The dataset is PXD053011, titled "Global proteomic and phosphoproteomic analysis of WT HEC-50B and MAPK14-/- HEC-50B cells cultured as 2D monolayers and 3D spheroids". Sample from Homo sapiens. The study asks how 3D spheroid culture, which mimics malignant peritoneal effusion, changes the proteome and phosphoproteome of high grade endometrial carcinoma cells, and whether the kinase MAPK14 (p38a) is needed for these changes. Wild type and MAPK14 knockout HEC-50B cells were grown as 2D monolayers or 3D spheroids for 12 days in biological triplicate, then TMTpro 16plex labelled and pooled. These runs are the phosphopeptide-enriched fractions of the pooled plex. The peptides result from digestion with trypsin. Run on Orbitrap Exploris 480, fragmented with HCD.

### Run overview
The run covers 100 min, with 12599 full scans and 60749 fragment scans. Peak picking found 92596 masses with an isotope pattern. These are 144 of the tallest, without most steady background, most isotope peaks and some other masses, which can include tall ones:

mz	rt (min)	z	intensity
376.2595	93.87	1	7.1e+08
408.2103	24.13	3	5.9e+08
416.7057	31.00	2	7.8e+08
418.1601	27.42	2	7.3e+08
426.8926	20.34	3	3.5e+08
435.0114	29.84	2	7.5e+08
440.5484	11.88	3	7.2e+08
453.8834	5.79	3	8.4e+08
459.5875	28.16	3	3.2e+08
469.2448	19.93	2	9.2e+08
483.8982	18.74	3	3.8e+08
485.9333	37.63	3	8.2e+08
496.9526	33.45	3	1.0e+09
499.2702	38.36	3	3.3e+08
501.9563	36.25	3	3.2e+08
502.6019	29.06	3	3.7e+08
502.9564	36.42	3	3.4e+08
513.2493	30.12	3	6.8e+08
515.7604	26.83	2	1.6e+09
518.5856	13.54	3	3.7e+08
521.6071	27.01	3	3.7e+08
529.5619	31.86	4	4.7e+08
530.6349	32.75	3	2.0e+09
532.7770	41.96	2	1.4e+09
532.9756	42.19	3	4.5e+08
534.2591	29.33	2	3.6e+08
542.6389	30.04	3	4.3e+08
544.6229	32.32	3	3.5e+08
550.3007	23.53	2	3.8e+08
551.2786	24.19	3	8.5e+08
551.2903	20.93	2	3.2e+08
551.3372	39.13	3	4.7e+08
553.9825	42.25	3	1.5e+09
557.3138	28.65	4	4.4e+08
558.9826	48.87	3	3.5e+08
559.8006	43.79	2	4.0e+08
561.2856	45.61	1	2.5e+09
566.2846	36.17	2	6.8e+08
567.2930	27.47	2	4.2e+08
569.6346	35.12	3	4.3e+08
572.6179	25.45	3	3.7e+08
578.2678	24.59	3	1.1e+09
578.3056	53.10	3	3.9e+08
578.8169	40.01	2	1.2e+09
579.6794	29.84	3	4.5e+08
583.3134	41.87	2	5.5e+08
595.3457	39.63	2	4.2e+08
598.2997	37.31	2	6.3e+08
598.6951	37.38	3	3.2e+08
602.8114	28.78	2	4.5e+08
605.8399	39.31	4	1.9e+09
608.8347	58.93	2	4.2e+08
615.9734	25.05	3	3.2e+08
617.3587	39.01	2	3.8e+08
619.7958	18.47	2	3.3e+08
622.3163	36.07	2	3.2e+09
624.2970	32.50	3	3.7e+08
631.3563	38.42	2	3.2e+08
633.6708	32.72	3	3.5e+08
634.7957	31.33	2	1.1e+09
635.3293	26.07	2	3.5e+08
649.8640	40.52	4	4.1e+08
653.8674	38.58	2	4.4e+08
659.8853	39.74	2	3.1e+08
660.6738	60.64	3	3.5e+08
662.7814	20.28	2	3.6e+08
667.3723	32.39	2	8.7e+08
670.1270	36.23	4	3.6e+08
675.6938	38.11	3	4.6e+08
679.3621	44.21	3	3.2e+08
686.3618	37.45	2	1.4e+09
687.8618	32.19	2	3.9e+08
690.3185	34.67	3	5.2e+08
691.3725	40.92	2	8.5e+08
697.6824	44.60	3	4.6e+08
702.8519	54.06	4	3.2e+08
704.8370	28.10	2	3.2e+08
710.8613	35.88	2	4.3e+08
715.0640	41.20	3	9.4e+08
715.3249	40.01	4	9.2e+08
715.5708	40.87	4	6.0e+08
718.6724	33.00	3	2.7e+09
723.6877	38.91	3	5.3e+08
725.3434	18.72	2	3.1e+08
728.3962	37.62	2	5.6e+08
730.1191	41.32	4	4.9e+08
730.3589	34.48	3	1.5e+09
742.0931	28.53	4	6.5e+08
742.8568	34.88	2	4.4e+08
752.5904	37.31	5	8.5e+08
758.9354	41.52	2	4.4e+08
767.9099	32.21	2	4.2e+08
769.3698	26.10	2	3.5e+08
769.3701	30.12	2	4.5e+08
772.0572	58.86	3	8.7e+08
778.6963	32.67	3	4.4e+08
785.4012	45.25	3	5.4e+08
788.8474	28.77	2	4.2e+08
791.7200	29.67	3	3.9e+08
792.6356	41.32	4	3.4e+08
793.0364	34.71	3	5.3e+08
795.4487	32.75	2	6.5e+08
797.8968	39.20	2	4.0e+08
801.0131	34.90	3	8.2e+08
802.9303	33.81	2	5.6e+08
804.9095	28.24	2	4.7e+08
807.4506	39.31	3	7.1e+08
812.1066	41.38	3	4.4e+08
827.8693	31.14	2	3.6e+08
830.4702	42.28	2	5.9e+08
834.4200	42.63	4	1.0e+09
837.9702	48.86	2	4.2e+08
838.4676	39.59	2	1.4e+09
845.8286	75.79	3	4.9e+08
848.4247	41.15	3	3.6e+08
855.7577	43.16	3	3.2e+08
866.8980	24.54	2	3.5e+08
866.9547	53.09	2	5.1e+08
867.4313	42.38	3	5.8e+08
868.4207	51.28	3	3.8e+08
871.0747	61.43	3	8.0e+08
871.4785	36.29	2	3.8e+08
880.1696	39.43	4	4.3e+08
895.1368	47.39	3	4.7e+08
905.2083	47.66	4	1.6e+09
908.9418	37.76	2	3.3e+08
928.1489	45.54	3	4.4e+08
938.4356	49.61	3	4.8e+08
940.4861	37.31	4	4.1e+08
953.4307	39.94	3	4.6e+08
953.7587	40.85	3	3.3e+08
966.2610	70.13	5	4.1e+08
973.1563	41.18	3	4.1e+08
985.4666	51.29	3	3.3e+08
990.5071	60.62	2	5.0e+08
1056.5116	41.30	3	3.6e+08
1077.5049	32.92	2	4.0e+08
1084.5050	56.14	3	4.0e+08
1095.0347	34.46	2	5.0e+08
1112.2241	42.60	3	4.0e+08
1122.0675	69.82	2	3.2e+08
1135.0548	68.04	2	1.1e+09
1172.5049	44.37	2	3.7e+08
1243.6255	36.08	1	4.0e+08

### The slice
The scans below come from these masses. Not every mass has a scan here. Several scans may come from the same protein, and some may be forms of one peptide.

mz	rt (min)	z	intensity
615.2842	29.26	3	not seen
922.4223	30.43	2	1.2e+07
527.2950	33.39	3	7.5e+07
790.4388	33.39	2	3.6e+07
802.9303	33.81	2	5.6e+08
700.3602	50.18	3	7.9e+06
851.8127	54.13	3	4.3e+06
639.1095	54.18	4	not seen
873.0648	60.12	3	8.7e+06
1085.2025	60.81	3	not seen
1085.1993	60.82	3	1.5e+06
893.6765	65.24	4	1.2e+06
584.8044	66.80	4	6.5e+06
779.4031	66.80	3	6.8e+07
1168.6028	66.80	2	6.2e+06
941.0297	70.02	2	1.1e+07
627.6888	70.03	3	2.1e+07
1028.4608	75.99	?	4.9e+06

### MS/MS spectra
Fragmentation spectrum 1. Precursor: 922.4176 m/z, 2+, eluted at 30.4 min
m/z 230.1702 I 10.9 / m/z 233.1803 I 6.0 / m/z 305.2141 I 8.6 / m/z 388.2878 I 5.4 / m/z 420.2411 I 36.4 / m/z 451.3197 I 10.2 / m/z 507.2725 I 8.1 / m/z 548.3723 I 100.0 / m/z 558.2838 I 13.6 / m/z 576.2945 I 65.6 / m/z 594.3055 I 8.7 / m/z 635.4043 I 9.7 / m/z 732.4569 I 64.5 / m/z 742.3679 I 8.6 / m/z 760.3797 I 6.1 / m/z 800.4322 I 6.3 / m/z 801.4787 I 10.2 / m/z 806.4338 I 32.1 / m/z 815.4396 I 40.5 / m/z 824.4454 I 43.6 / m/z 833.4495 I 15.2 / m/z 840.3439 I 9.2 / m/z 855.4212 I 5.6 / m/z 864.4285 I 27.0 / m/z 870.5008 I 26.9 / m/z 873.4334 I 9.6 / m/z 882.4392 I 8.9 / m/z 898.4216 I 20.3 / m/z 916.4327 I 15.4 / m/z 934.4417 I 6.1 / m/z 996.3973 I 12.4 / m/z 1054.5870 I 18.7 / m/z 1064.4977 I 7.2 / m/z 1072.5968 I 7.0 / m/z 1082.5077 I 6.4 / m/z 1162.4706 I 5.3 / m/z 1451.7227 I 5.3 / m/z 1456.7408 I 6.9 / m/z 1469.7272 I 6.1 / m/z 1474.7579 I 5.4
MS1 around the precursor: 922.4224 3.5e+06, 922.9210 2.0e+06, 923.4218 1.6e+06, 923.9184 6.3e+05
Peak assignments:
whole tag	305.2141
b1	420.2411
y1	451.3197
b2	507.2725
y2	548.3723
b3-H3PO4	576.2945
y3	635.4043
y4	732.4569
b5-H3PO4	760.3797
y5-H3PO4	801.4787
b5-H2O	840.3439
p-H3PO4^2	873.4334
y8-H3PO4	1072.5968
Interpretation: (tmtpro)-DSS(ph)PSSS(ph)PSPK(tmtpro) (medium)
Protein: Rab11 family-interacting protein 1 (RAB11FIP1, Q6WKZ4), if the peptide is right

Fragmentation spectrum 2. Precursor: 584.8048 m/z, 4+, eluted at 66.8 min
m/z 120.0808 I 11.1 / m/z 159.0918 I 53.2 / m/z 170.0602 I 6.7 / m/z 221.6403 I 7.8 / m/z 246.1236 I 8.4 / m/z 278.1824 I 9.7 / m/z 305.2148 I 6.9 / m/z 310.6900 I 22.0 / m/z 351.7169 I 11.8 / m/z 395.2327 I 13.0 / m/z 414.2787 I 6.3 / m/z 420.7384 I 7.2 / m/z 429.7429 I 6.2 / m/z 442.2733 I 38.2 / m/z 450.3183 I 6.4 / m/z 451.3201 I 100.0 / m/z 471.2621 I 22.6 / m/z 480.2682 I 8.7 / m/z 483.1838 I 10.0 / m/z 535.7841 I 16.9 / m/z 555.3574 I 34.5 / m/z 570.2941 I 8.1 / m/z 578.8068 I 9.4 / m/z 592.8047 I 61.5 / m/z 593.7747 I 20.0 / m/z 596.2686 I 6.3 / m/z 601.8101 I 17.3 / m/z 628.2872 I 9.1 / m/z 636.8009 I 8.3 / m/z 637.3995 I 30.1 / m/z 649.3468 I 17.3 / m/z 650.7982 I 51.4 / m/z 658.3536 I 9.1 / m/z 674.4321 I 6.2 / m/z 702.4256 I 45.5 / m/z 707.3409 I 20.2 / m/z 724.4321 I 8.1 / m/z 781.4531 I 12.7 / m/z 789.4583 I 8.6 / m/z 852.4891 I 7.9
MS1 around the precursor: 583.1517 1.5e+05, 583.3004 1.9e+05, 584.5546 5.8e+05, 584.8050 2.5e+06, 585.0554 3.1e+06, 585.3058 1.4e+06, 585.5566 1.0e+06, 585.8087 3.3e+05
Peak assignments:
Imm-F	120.0808
Imm-W	159.0918
b1^2	221.6403
b2^2	278.1824
whole tag	305.2148
y2-NH3^2	310.6900
b3^2	351.7169
b4^2	395.2327
a1	414.2787
b5-H3PO4^2	429.7429
b1	442.2733
y1	451.3201
b6-H3PO4^2	480.2682
b2	555.3574
b7^2	593.7747
b8-H3PO4^2	601.8101
y2	637.3995
b8^2	650.7982
b9-H3PO4^2	658.3536
a3	674.4321
b3	702.4256
b9^2	707.3409
y3	724.4321
y4	781.4531
b4	789.4583
y5	852.4891
Interpretation: (tmtpro)-HLFSS(ph)TENLAAGSWK(tmtpro) (fairly high)
Protein: Rab11 family-interacting protein 1 (RAB11FIP1, Q6WKZ4)

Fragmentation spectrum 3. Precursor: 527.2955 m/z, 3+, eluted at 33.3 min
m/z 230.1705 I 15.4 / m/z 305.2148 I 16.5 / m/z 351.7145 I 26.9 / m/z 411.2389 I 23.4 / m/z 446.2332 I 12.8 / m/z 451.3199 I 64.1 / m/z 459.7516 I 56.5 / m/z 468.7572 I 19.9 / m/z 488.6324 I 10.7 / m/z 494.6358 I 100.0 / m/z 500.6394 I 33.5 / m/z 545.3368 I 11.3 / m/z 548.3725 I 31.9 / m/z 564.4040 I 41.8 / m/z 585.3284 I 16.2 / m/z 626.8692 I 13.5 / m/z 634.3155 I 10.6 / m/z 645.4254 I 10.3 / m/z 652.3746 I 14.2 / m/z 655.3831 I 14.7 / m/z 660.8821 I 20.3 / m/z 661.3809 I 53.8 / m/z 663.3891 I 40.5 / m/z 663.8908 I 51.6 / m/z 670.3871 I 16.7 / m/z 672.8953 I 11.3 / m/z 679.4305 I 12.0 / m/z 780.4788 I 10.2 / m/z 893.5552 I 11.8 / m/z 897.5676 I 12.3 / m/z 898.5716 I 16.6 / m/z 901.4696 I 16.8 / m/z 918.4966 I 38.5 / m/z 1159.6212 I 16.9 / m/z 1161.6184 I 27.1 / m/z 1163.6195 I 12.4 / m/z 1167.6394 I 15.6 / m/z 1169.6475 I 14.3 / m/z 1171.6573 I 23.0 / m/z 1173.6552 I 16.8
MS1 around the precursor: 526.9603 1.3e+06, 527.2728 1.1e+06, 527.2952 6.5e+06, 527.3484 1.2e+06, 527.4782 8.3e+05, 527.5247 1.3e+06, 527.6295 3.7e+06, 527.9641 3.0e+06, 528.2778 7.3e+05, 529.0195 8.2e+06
Peak assignments:
whole tag	305.2148
b4-H3PO4^2	351.7145
y1	451.3199
b6-H3PO4^2	459.7516
p-H3PO4^3	494.6358
b2-NH3	545.3368
y2	564.4040
y3	679.4305
y4	780.4788
b6-H3PO4	918.4966
Interpretation: (tmtpro)-RTAS(ph)TDLK(tmtpro) (high)
Protein: Rab11 family-interacting protein 1 (RAB11FIP1, Q6WKZ4)

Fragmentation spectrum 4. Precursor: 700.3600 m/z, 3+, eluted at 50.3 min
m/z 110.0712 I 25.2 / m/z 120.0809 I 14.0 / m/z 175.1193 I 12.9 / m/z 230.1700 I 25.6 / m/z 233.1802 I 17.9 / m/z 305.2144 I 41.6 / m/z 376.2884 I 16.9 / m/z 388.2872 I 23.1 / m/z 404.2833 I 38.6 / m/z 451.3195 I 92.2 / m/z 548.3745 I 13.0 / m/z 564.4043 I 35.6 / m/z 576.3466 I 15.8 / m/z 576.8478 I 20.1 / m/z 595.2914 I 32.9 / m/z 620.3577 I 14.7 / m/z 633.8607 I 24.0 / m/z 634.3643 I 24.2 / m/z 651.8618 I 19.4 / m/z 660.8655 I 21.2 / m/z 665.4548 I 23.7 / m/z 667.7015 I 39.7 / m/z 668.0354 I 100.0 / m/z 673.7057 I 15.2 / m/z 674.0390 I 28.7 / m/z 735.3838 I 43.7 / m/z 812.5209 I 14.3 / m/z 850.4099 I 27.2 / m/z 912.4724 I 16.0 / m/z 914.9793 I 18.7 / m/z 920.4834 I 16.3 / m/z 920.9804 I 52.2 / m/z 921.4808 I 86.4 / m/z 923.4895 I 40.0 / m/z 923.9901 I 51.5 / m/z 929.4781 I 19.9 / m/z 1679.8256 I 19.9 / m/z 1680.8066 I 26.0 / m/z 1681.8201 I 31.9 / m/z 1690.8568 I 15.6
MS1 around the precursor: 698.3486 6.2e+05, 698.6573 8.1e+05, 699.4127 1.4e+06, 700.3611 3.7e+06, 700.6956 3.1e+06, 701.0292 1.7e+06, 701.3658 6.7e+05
Peak assignments:
Imm-F	120.0809
whole tag	305.2144
a1	376.2884
b1	404.2833
y1	451.3195
y2	564.4043
y7-H3PO4^2	576.3466
y7-H3PO4^2 M+1	576.8478
b8-H3PO4^2	595.2914
b3	620.3577
y8-H3PO4^2	633.8607
y8-H3PO4^2 M+1	634.3643
y3	665.4548
p-H3PO4^3	667.7015
b4	735.3838
y4	812.5209
b5	850.4099
Interpretation: (tmtpro)-VSEDDRNS(ph)FTLK(tmtpro) (high)
Protein: Heat shock 70 kDa protein 4 (HSPA4, P34932)

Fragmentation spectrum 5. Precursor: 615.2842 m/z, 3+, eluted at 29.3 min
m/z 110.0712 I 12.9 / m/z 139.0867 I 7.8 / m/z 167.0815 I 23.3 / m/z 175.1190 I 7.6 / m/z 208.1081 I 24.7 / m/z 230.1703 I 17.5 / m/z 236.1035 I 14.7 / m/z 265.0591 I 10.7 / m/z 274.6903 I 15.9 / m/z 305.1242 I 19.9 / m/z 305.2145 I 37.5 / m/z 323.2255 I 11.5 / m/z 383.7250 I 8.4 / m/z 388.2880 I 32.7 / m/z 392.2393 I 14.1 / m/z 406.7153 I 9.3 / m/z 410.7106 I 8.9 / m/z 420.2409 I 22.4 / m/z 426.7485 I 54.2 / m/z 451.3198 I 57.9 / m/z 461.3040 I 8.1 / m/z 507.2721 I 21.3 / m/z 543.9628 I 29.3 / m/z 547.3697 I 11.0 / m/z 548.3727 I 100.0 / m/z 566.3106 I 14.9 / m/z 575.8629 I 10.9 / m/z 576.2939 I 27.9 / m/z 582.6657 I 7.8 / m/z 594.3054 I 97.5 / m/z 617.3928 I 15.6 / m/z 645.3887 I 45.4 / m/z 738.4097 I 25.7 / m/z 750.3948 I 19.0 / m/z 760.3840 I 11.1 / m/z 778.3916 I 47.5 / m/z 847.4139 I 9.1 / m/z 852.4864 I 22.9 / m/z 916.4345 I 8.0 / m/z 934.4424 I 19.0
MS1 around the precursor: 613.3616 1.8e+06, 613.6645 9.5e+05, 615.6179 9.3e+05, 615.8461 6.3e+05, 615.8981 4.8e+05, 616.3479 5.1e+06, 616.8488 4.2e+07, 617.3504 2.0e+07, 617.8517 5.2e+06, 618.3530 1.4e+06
Peak assignments:
internal S(ph)P	265.0591
y2^2	274.6903
whole tag	305.2145
y4^2	406.7153
b1	420.2409
y1	451.3198
b2	507.2721
y2	548.3727
a3	566.3106
b3-H2O	576.2939
b3	594.3054
y3-H3PO4	617.3928
a5	750.3948
b5-H2O	760.3840
b5	778.3916
b6-H2O	847.4139
b7-H3PO4	934.4424
Interpretation: (tmtpro)-DSSPSSS(ph)PS(ph)PK(tmtpro) (fairly high); alternatively (tmtpro)-DSSPSS(ph)SPS(ph)PK(tmtpro) (very low)
Localization is not certain.
Protein: Rab11 family-interacting protein 1 (RAB11FIP1, Q6WKZ4)

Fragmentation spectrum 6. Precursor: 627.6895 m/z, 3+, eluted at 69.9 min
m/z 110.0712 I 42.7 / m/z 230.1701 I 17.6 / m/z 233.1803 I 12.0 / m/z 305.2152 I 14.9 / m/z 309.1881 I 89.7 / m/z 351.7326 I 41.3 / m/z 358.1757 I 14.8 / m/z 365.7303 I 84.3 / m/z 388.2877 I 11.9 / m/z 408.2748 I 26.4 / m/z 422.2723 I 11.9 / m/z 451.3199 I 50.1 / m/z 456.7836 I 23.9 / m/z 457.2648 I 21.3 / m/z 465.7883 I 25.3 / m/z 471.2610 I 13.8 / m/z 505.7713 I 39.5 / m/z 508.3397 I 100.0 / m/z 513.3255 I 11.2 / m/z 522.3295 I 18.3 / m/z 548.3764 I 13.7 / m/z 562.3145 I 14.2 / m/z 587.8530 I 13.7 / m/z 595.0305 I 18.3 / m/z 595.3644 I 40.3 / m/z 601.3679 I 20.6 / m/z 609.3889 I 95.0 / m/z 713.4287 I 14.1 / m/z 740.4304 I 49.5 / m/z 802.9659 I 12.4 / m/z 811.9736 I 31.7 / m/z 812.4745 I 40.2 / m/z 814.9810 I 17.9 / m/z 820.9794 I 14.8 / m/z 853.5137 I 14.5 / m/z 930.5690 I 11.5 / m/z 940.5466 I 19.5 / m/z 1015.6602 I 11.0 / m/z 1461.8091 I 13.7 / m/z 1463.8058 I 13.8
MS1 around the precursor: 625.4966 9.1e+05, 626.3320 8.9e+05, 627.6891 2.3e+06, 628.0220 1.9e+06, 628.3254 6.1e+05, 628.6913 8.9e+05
Peak assignments:
whole tag	305.2152
b3-H3PO4^2	309.1881
b3^2	358.1757
b4-H3PO4^2	365.7303
b5-H3PO4^2	422.2723
y1	451.3199
b6-H3PO4^2	465.7883
b5^2	471.2610
b6-H2O^2	505.7713
y2	508.3397
b7-H3PO4^2	522.3295
b7-H2O^2	562.3145
b8-H3PO4^2	587.8530
p-H3PO4^3	595.0305
y3	609.3889
y4	740.4304
y5	853.5137
b6-H3PO4	930.5690
y6	940.5466
Interpretation: (tmtpro)-RSS(ph)LLSLMTGK(tmtpro) (fairly high); alternatively (tmtpro)-RS(ph)SLLSLMTGK(tmtpro) (very low)
Localization is not certain.
Protein: Rab11 family-interacting protein 1 (RAB11FIP1, Q6WKZ4)

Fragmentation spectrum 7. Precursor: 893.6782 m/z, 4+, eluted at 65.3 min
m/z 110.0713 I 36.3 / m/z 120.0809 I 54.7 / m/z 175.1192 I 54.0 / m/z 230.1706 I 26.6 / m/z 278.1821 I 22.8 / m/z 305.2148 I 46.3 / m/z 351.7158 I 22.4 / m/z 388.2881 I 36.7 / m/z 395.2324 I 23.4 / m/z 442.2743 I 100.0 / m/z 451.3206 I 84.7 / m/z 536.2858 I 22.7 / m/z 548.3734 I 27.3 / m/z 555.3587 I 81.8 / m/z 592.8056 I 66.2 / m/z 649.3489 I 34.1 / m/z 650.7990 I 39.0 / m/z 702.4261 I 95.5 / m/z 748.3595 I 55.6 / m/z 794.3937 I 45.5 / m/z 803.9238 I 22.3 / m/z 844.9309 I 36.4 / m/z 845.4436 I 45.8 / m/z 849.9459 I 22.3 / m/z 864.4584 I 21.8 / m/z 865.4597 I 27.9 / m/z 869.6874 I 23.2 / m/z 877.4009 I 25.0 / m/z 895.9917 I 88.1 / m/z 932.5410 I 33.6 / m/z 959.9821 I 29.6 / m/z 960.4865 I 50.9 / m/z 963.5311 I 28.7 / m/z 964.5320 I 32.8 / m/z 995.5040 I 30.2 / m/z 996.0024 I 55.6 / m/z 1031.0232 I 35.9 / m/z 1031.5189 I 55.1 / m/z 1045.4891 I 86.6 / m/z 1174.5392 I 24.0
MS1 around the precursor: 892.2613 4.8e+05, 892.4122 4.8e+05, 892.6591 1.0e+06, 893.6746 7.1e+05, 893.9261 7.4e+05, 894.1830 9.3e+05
Against scan 2, this peptide measures about 1235.49 Da heavier. Recurring here: scan 2's b1, b2, b2^2, b3, b3^2, b4^2 and b8^2.
Peak assignments:
Imm-H	110.0713
Imm-F	120.0809
y1	175.1192
b2^2	278.1821
whole tag	305.2148
b3^2	351.7158
b4^2	395.2324
b1	442.2743
y13^3	536.2858
b2	555.3587
b8^2	650.7990
b3	702.4261
y8	748.3595
y13^2	803.9238
y9	877.4009
y16-H3PO4^2	959.9821
y16-H3PO4^2 M+1	960.4865
y17-H3PO4^2	995.5040
y17-H3PO4^2 M+1	996.0024
y18-H3PO4^2	1031.0232
y18-H3PO4^2 M+1	1031.5189
y11	1045.4891
y12	1174.5392
Interpretation: (tmtpro)-HLFSS(ph)TENLAAGS(ph)WK(tmtpro)EPAEGGGLSSDR (medium); alternatively (tmtpro)-HLFSST(ph)ENLAAGS(ph)WK(tmtpro)EPAEGGGLSSDR (very low); alternatively (tmtpro)-HLFS(ph)STENLAAGS(ph)WK(tmtpro)EPAEGGGLSSDR (very low)
Localization is not certain.
Protein: Rab11 family-interacting protein 1 (RAB11FIP1, Q6WKZ4)

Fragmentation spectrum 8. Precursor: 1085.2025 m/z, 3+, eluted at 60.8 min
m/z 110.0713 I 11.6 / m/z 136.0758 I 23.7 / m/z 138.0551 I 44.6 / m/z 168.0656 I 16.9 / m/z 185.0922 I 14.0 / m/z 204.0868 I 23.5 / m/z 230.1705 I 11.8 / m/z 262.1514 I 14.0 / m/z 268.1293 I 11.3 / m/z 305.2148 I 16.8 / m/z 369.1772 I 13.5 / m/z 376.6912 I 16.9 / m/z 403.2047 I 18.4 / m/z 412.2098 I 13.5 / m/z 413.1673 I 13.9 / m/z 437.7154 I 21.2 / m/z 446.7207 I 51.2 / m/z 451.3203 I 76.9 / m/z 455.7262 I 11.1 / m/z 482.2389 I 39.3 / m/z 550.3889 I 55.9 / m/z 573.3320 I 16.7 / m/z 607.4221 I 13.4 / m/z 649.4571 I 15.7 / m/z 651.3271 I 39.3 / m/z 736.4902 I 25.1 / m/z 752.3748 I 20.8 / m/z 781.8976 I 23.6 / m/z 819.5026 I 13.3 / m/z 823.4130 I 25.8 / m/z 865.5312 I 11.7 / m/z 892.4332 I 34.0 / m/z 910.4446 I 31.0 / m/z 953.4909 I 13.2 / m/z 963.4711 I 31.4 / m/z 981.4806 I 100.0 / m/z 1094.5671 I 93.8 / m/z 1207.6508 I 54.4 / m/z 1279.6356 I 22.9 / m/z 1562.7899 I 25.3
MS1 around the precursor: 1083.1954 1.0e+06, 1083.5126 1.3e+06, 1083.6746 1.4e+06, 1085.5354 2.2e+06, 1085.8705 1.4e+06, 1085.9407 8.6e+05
Peak assignments:
internal PS	185.0922
whole tag	305.2148
y1	451.3203
y2	550.3889
y3	649.4571
b4	651.3271
y4	736.4902
b5	752.3748
y12-H3PO4^2	781.8976
b6	823.4130
y5	865.5312
b7-H2O	892.4332
b7	910.4446
a8	953.4909
b8-H2O	963.4711
b8	981.4806
b9	1094.5671
b10	1207.6508
y9-H3PO4	1279.6356
y12-H3PO4	1562.7899
Interpretation: (tmtpro)-SGSDTASAIIPSTTPSVDS(ph)DDESVVK(tmtpro) (fairly high); alternatively (tmtpro)-SGSDTASAIIPSTTPS(ph)VDSDDESVVK(tmtpro) (very low)
Localization is not certain.
Protein: Rab11 family-interacting protein 1 (RAB11FIP1, Q6WKZ4)

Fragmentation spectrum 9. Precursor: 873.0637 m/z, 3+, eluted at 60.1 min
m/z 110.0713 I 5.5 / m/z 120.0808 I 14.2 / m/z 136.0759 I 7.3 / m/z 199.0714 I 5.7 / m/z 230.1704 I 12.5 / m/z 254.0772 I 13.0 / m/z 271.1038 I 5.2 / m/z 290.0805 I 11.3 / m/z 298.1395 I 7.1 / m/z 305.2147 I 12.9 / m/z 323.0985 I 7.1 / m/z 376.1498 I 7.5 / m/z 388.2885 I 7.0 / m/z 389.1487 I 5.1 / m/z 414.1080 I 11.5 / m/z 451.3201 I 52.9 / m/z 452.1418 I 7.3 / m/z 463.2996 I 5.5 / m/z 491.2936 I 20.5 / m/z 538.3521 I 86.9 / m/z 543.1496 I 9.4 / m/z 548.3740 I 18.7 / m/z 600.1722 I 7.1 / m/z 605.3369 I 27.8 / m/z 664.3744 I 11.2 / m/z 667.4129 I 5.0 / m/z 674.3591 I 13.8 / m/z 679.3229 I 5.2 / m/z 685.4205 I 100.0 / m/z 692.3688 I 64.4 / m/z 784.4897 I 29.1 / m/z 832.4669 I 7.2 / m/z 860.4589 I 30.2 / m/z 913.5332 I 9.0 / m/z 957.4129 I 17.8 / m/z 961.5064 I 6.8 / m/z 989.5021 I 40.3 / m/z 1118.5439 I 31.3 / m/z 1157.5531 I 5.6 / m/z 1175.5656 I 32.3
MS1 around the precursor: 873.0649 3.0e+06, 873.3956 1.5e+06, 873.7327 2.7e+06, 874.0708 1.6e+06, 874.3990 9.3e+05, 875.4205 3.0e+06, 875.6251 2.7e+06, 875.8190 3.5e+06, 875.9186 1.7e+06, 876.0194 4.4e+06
Peak assignments:
Imm-F	120.0808
internal C(cam)E	290.0805
internal PAE	298.1395
whole tag	305.2147
internal C(cam)EV	389.1487
y1	451.3201
a1	463.2996
b1	491.2936
y2	538.3521
b2	605.3369
a3	664.3744
y3-H2O	667.4129
b3-H2O	674.3591
y3	685.4205
b3	692.3688
y4	784.4897
a5	832.4669
b5	860.4589
y5	913.5332
a6	961.5064
b6	989.5021
b7	1118.5439
b8-H2O	1157.5531
b8	1175.5656
Interpretation: (tmtpro)-WNSPAEEGSS(ph)DC(cam)EVFSK(tmtpro) (medium); alternatively (tmtpro)-WNSPAEEGS(ph)SDC(cam)EVFSK(tmtpro) (very low)
Localization is not certain.
Protein: Heat shock 70 kDa protein 4 (HSPA4, P34932)

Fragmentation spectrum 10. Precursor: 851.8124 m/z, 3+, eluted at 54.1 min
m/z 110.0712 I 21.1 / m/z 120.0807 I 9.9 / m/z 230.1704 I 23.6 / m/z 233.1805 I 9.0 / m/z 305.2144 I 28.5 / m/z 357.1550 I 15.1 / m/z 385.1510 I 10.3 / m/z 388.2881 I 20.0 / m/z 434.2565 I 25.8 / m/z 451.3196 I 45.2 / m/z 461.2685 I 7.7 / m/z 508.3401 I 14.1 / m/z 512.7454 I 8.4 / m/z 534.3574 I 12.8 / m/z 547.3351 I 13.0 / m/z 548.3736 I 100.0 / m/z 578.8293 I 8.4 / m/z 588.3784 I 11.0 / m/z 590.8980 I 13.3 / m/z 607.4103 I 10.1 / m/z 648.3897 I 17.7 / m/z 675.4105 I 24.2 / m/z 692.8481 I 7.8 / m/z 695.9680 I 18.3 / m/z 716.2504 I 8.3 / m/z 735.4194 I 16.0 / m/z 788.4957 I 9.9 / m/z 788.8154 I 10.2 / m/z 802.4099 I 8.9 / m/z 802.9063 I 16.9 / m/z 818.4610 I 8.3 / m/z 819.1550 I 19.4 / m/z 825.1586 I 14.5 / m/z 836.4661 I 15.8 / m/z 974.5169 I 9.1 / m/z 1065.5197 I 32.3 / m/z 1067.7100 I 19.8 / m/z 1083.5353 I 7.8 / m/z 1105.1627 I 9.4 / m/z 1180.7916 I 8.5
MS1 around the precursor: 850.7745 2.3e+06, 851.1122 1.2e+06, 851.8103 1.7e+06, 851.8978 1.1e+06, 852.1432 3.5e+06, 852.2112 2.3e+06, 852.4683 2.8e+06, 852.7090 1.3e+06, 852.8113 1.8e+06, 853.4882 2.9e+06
Peak assignments:
whole tag	305.2144
b1	434.2565
y1	451.3196
y4^2	534.3574
b2	547.3351
y2	548.3736
y5^2	590.8980
b3	648.3897
y7^2	695.9680
b4	735.4194
b5-H2O	818.4610
p-H3PO4^3	819.1550
b5	836.4661
b7-H3PO4	1065.5197
y4	1067.7100
y5	1180.7916
Interpretation: (tmtpro)-ELTSTC(cam)S(ph)PIISK(tmtpro)PK(tmtpro) (high)
Protein: Heat shock 70 kDa protein 4 (HSPA4, P34932)

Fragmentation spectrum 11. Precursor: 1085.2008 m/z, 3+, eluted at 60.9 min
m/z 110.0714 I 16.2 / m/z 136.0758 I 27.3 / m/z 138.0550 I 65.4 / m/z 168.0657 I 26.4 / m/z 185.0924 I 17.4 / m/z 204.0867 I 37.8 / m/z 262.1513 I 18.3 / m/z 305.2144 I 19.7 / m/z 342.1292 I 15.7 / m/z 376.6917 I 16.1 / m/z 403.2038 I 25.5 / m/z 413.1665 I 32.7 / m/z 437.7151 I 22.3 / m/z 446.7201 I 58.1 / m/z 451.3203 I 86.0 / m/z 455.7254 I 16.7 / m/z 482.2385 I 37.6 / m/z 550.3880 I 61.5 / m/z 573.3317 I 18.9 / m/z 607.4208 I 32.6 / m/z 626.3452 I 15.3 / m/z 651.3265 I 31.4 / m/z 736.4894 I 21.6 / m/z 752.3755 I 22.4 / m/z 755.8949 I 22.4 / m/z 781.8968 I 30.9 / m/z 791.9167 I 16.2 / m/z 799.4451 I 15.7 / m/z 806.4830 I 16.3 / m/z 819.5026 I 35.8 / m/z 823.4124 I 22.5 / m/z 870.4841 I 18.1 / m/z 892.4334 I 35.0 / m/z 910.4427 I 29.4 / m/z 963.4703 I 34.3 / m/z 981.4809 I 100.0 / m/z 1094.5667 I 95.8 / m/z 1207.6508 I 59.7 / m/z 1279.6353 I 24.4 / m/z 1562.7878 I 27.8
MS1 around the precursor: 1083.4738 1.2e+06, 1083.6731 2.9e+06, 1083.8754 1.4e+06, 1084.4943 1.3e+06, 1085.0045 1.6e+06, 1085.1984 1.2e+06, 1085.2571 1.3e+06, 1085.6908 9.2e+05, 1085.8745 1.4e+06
Same precursor as scan 8 and at about the same time. Recurring here: that scan's b6, b7, b8, b9, b10, y1, y2 and y4.
Peak assignments:
internal PS	185.0924
whole tag	305.2144
y1	451.3203
y2	550.3880
b4	651.3265
y4	736.4894
b5	752.3755
y12-H3PO4^2	781.8968
b6	823.4124
b7-H2O	892.4334
b7	910.4427
b8-H2O	963.4703
b8	981.4809
b9	1094.5667
b10	1207.6508
y9-H3PO4	1279.6353
y12-H3PO4	1562.7878
Interpretation: (tmtpro)-SGSDTASAIIPSTTPSVDS(ph)DDESVVK(tmtpro) (medium); alternatively (tmtpro)-SGSDTASAIIPSTTPS(ph)VDSDDESVVK(tmtpro) (very low)
Localization is not certain.
Protein: Rab11 family-interacting protein 1 (RAB11FIP1, Q6WKZ4)

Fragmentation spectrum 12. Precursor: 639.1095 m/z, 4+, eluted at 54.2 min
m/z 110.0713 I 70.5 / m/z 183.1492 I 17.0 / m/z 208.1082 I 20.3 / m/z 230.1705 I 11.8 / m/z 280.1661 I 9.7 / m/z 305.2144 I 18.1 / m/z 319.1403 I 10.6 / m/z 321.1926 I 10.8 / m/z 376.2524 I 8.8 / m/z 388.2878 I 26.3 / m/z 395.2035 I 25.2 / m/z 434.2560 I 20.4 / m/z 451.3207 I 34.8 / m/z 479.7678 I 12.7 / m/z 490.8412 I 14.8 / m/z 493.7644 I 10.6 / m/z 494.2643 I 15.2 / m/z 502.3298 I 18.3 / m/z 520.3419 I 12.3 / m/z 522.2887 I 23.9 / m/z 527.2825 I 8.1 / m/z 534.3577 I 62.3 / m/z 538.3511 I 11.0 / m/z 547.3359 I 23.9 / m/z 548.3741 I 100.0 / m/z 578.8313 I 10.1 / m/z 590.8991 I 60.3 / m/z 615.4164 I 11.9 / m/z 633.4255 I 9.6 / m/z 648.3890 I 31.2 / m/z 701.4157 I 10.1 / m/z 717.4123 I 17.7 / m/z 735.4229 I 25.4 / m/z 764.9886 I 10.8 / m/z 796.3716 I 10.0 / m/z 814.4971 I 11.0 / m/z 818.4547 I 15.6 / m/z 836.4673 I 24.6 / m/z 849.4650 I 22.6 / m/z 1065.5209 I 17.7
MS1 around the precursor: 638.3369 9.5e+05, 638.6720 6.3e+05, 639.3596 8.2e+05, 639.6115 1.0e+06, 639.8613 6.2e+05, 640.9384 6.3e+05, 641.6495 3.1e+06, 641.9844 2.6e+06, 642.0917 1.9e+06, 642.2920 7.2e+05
The same neutral mass as scan 10, at another charge and at about the same time. The peaks in common include scan 10's b2, b3, b4, b5, y1, y2, y4^2 and y5^2.
Peak assignments:
whole tag	305.2144
b1	434.2560
y1	451.3207
y3^2	490.8412
internal SK(tmtpro)-H2O	502.3298
internal SK(tmtpro)	520.3419
y4^2	534.3577
b2	547.3359
y2	548.3741
y5^2	590.8991
internal ISK(tmtpro)-H2O	615.4164
internal ISK(tmtpro)	633.4255
b3	648.3890
b4-H2O	717.4123
b4	735.4229
b5-H2O	818.4547
b5	836.4673
b7-H3PO4	1065.5209
Interpretation: (tmtpro)-ELTSTC(cam)S(ph)PIISK(tmtpro)PK(tmtpro) (high)
Protein: Heat shock 70 kDa protein 4 (HSPA4, P34932)

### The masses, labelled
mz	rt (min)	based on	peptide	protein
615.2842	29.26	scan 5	(tmtpro)-DSSPSSS(ph)PS(ph)PK(tmtpro) (site uncertain)	RAB11FIP1
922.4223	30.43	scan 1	(tmtpro)-DSS(ph)PSSS(ph)PSPK(tmtpro) (uncertain)	RAB11FIP1, if the peptide is right
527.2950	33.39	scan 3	(tmtpro)-RTAS(ph)TDLK(tmtpro)	RAB11FIP1
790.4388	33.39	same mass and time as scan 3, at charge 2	(tmtpro)-RTAS(ph)TDLK(tmtpro)	RAB11FIP1
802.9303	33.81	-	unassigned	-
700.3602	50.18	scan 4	(tmtpro)-VSEDDRNS(ph)FTLK(tmtpro)	HSPA4
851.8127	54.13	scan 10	(tmtpro)-ELTSTC(cam)S(ph)PIISK(tmtpro)PK(tmtpro)	HSPA4
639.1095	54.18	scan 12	(tmtpro)-ELTSTC(cam)S(ph)PIISK(tmtpro)PK(tmtpro)	HSPA4
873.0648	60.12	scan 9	(tmtpro)-WNSPAEEGSS(ph)DC(cam)EVFSK(tmtpro) (site uncertain)	HSPA4
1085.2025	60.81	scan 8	(tmtpro)-SGSDTASAIIPSTTPSVDS(ph)DDESVVK(tmtpro) (site uncertain)	RAB11FIP1
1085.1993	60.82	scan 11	(tmtpro)-SGSDTASAIIPSTTPSVDS(ph)DDESVVK(tmtpro) (site uncertain)	RAB11FIP1
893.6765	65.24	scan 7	(tmtpro)-HLFSS(ph)TENLAAGS(ph)WK(tmtpro)EPAEGGGLSSDR (site uncertain)	RAB11FIP1
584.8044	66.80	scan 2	(tmtpro)-HLFSS(ph)TENLAAGSWK(tmtpro)	RAB11FIP1
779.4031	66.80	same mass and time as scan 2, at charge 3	(tmtpro)-HLFSS(ph)TENLAAGSWK(tmtpro)	RAB11FIP1
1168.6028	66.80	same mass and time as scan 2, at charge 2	(tmtpro)-HLFSS(ph)TENLAAGSWK(tmtpro)	RAB11FIP1
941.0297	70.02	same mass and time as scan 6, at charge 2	(tmtpro)-RSS(ph)LLSLMTGK(tmtpro) (site uncertain)	RAB11FIP1
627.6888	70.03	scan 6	(tmtpro)-RSS(ph)LLSLMTGK(tmtpro) (site uncertain)	RAB11FIP1
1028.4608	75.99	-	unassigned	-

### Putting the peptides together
- Scans 2, 3, 5, 6, 7, 8 and 11: 6 peptides of Rab11 family-interacting protein 1 (RAB11FIP1, Q6WKZ4). These scans cover residues 184-209, 277-284, 337-347, 353-379 and 433-443 of its 1283 residues. Scan 1 may belong here too.
- Scans 4, 9, 10 and 12: 3 peptides of Heat shock 70 kDa protein 4 (HSPA4, P34932). These scans cover residues 406-422, 640-651 and 774-787 of its 840 residues.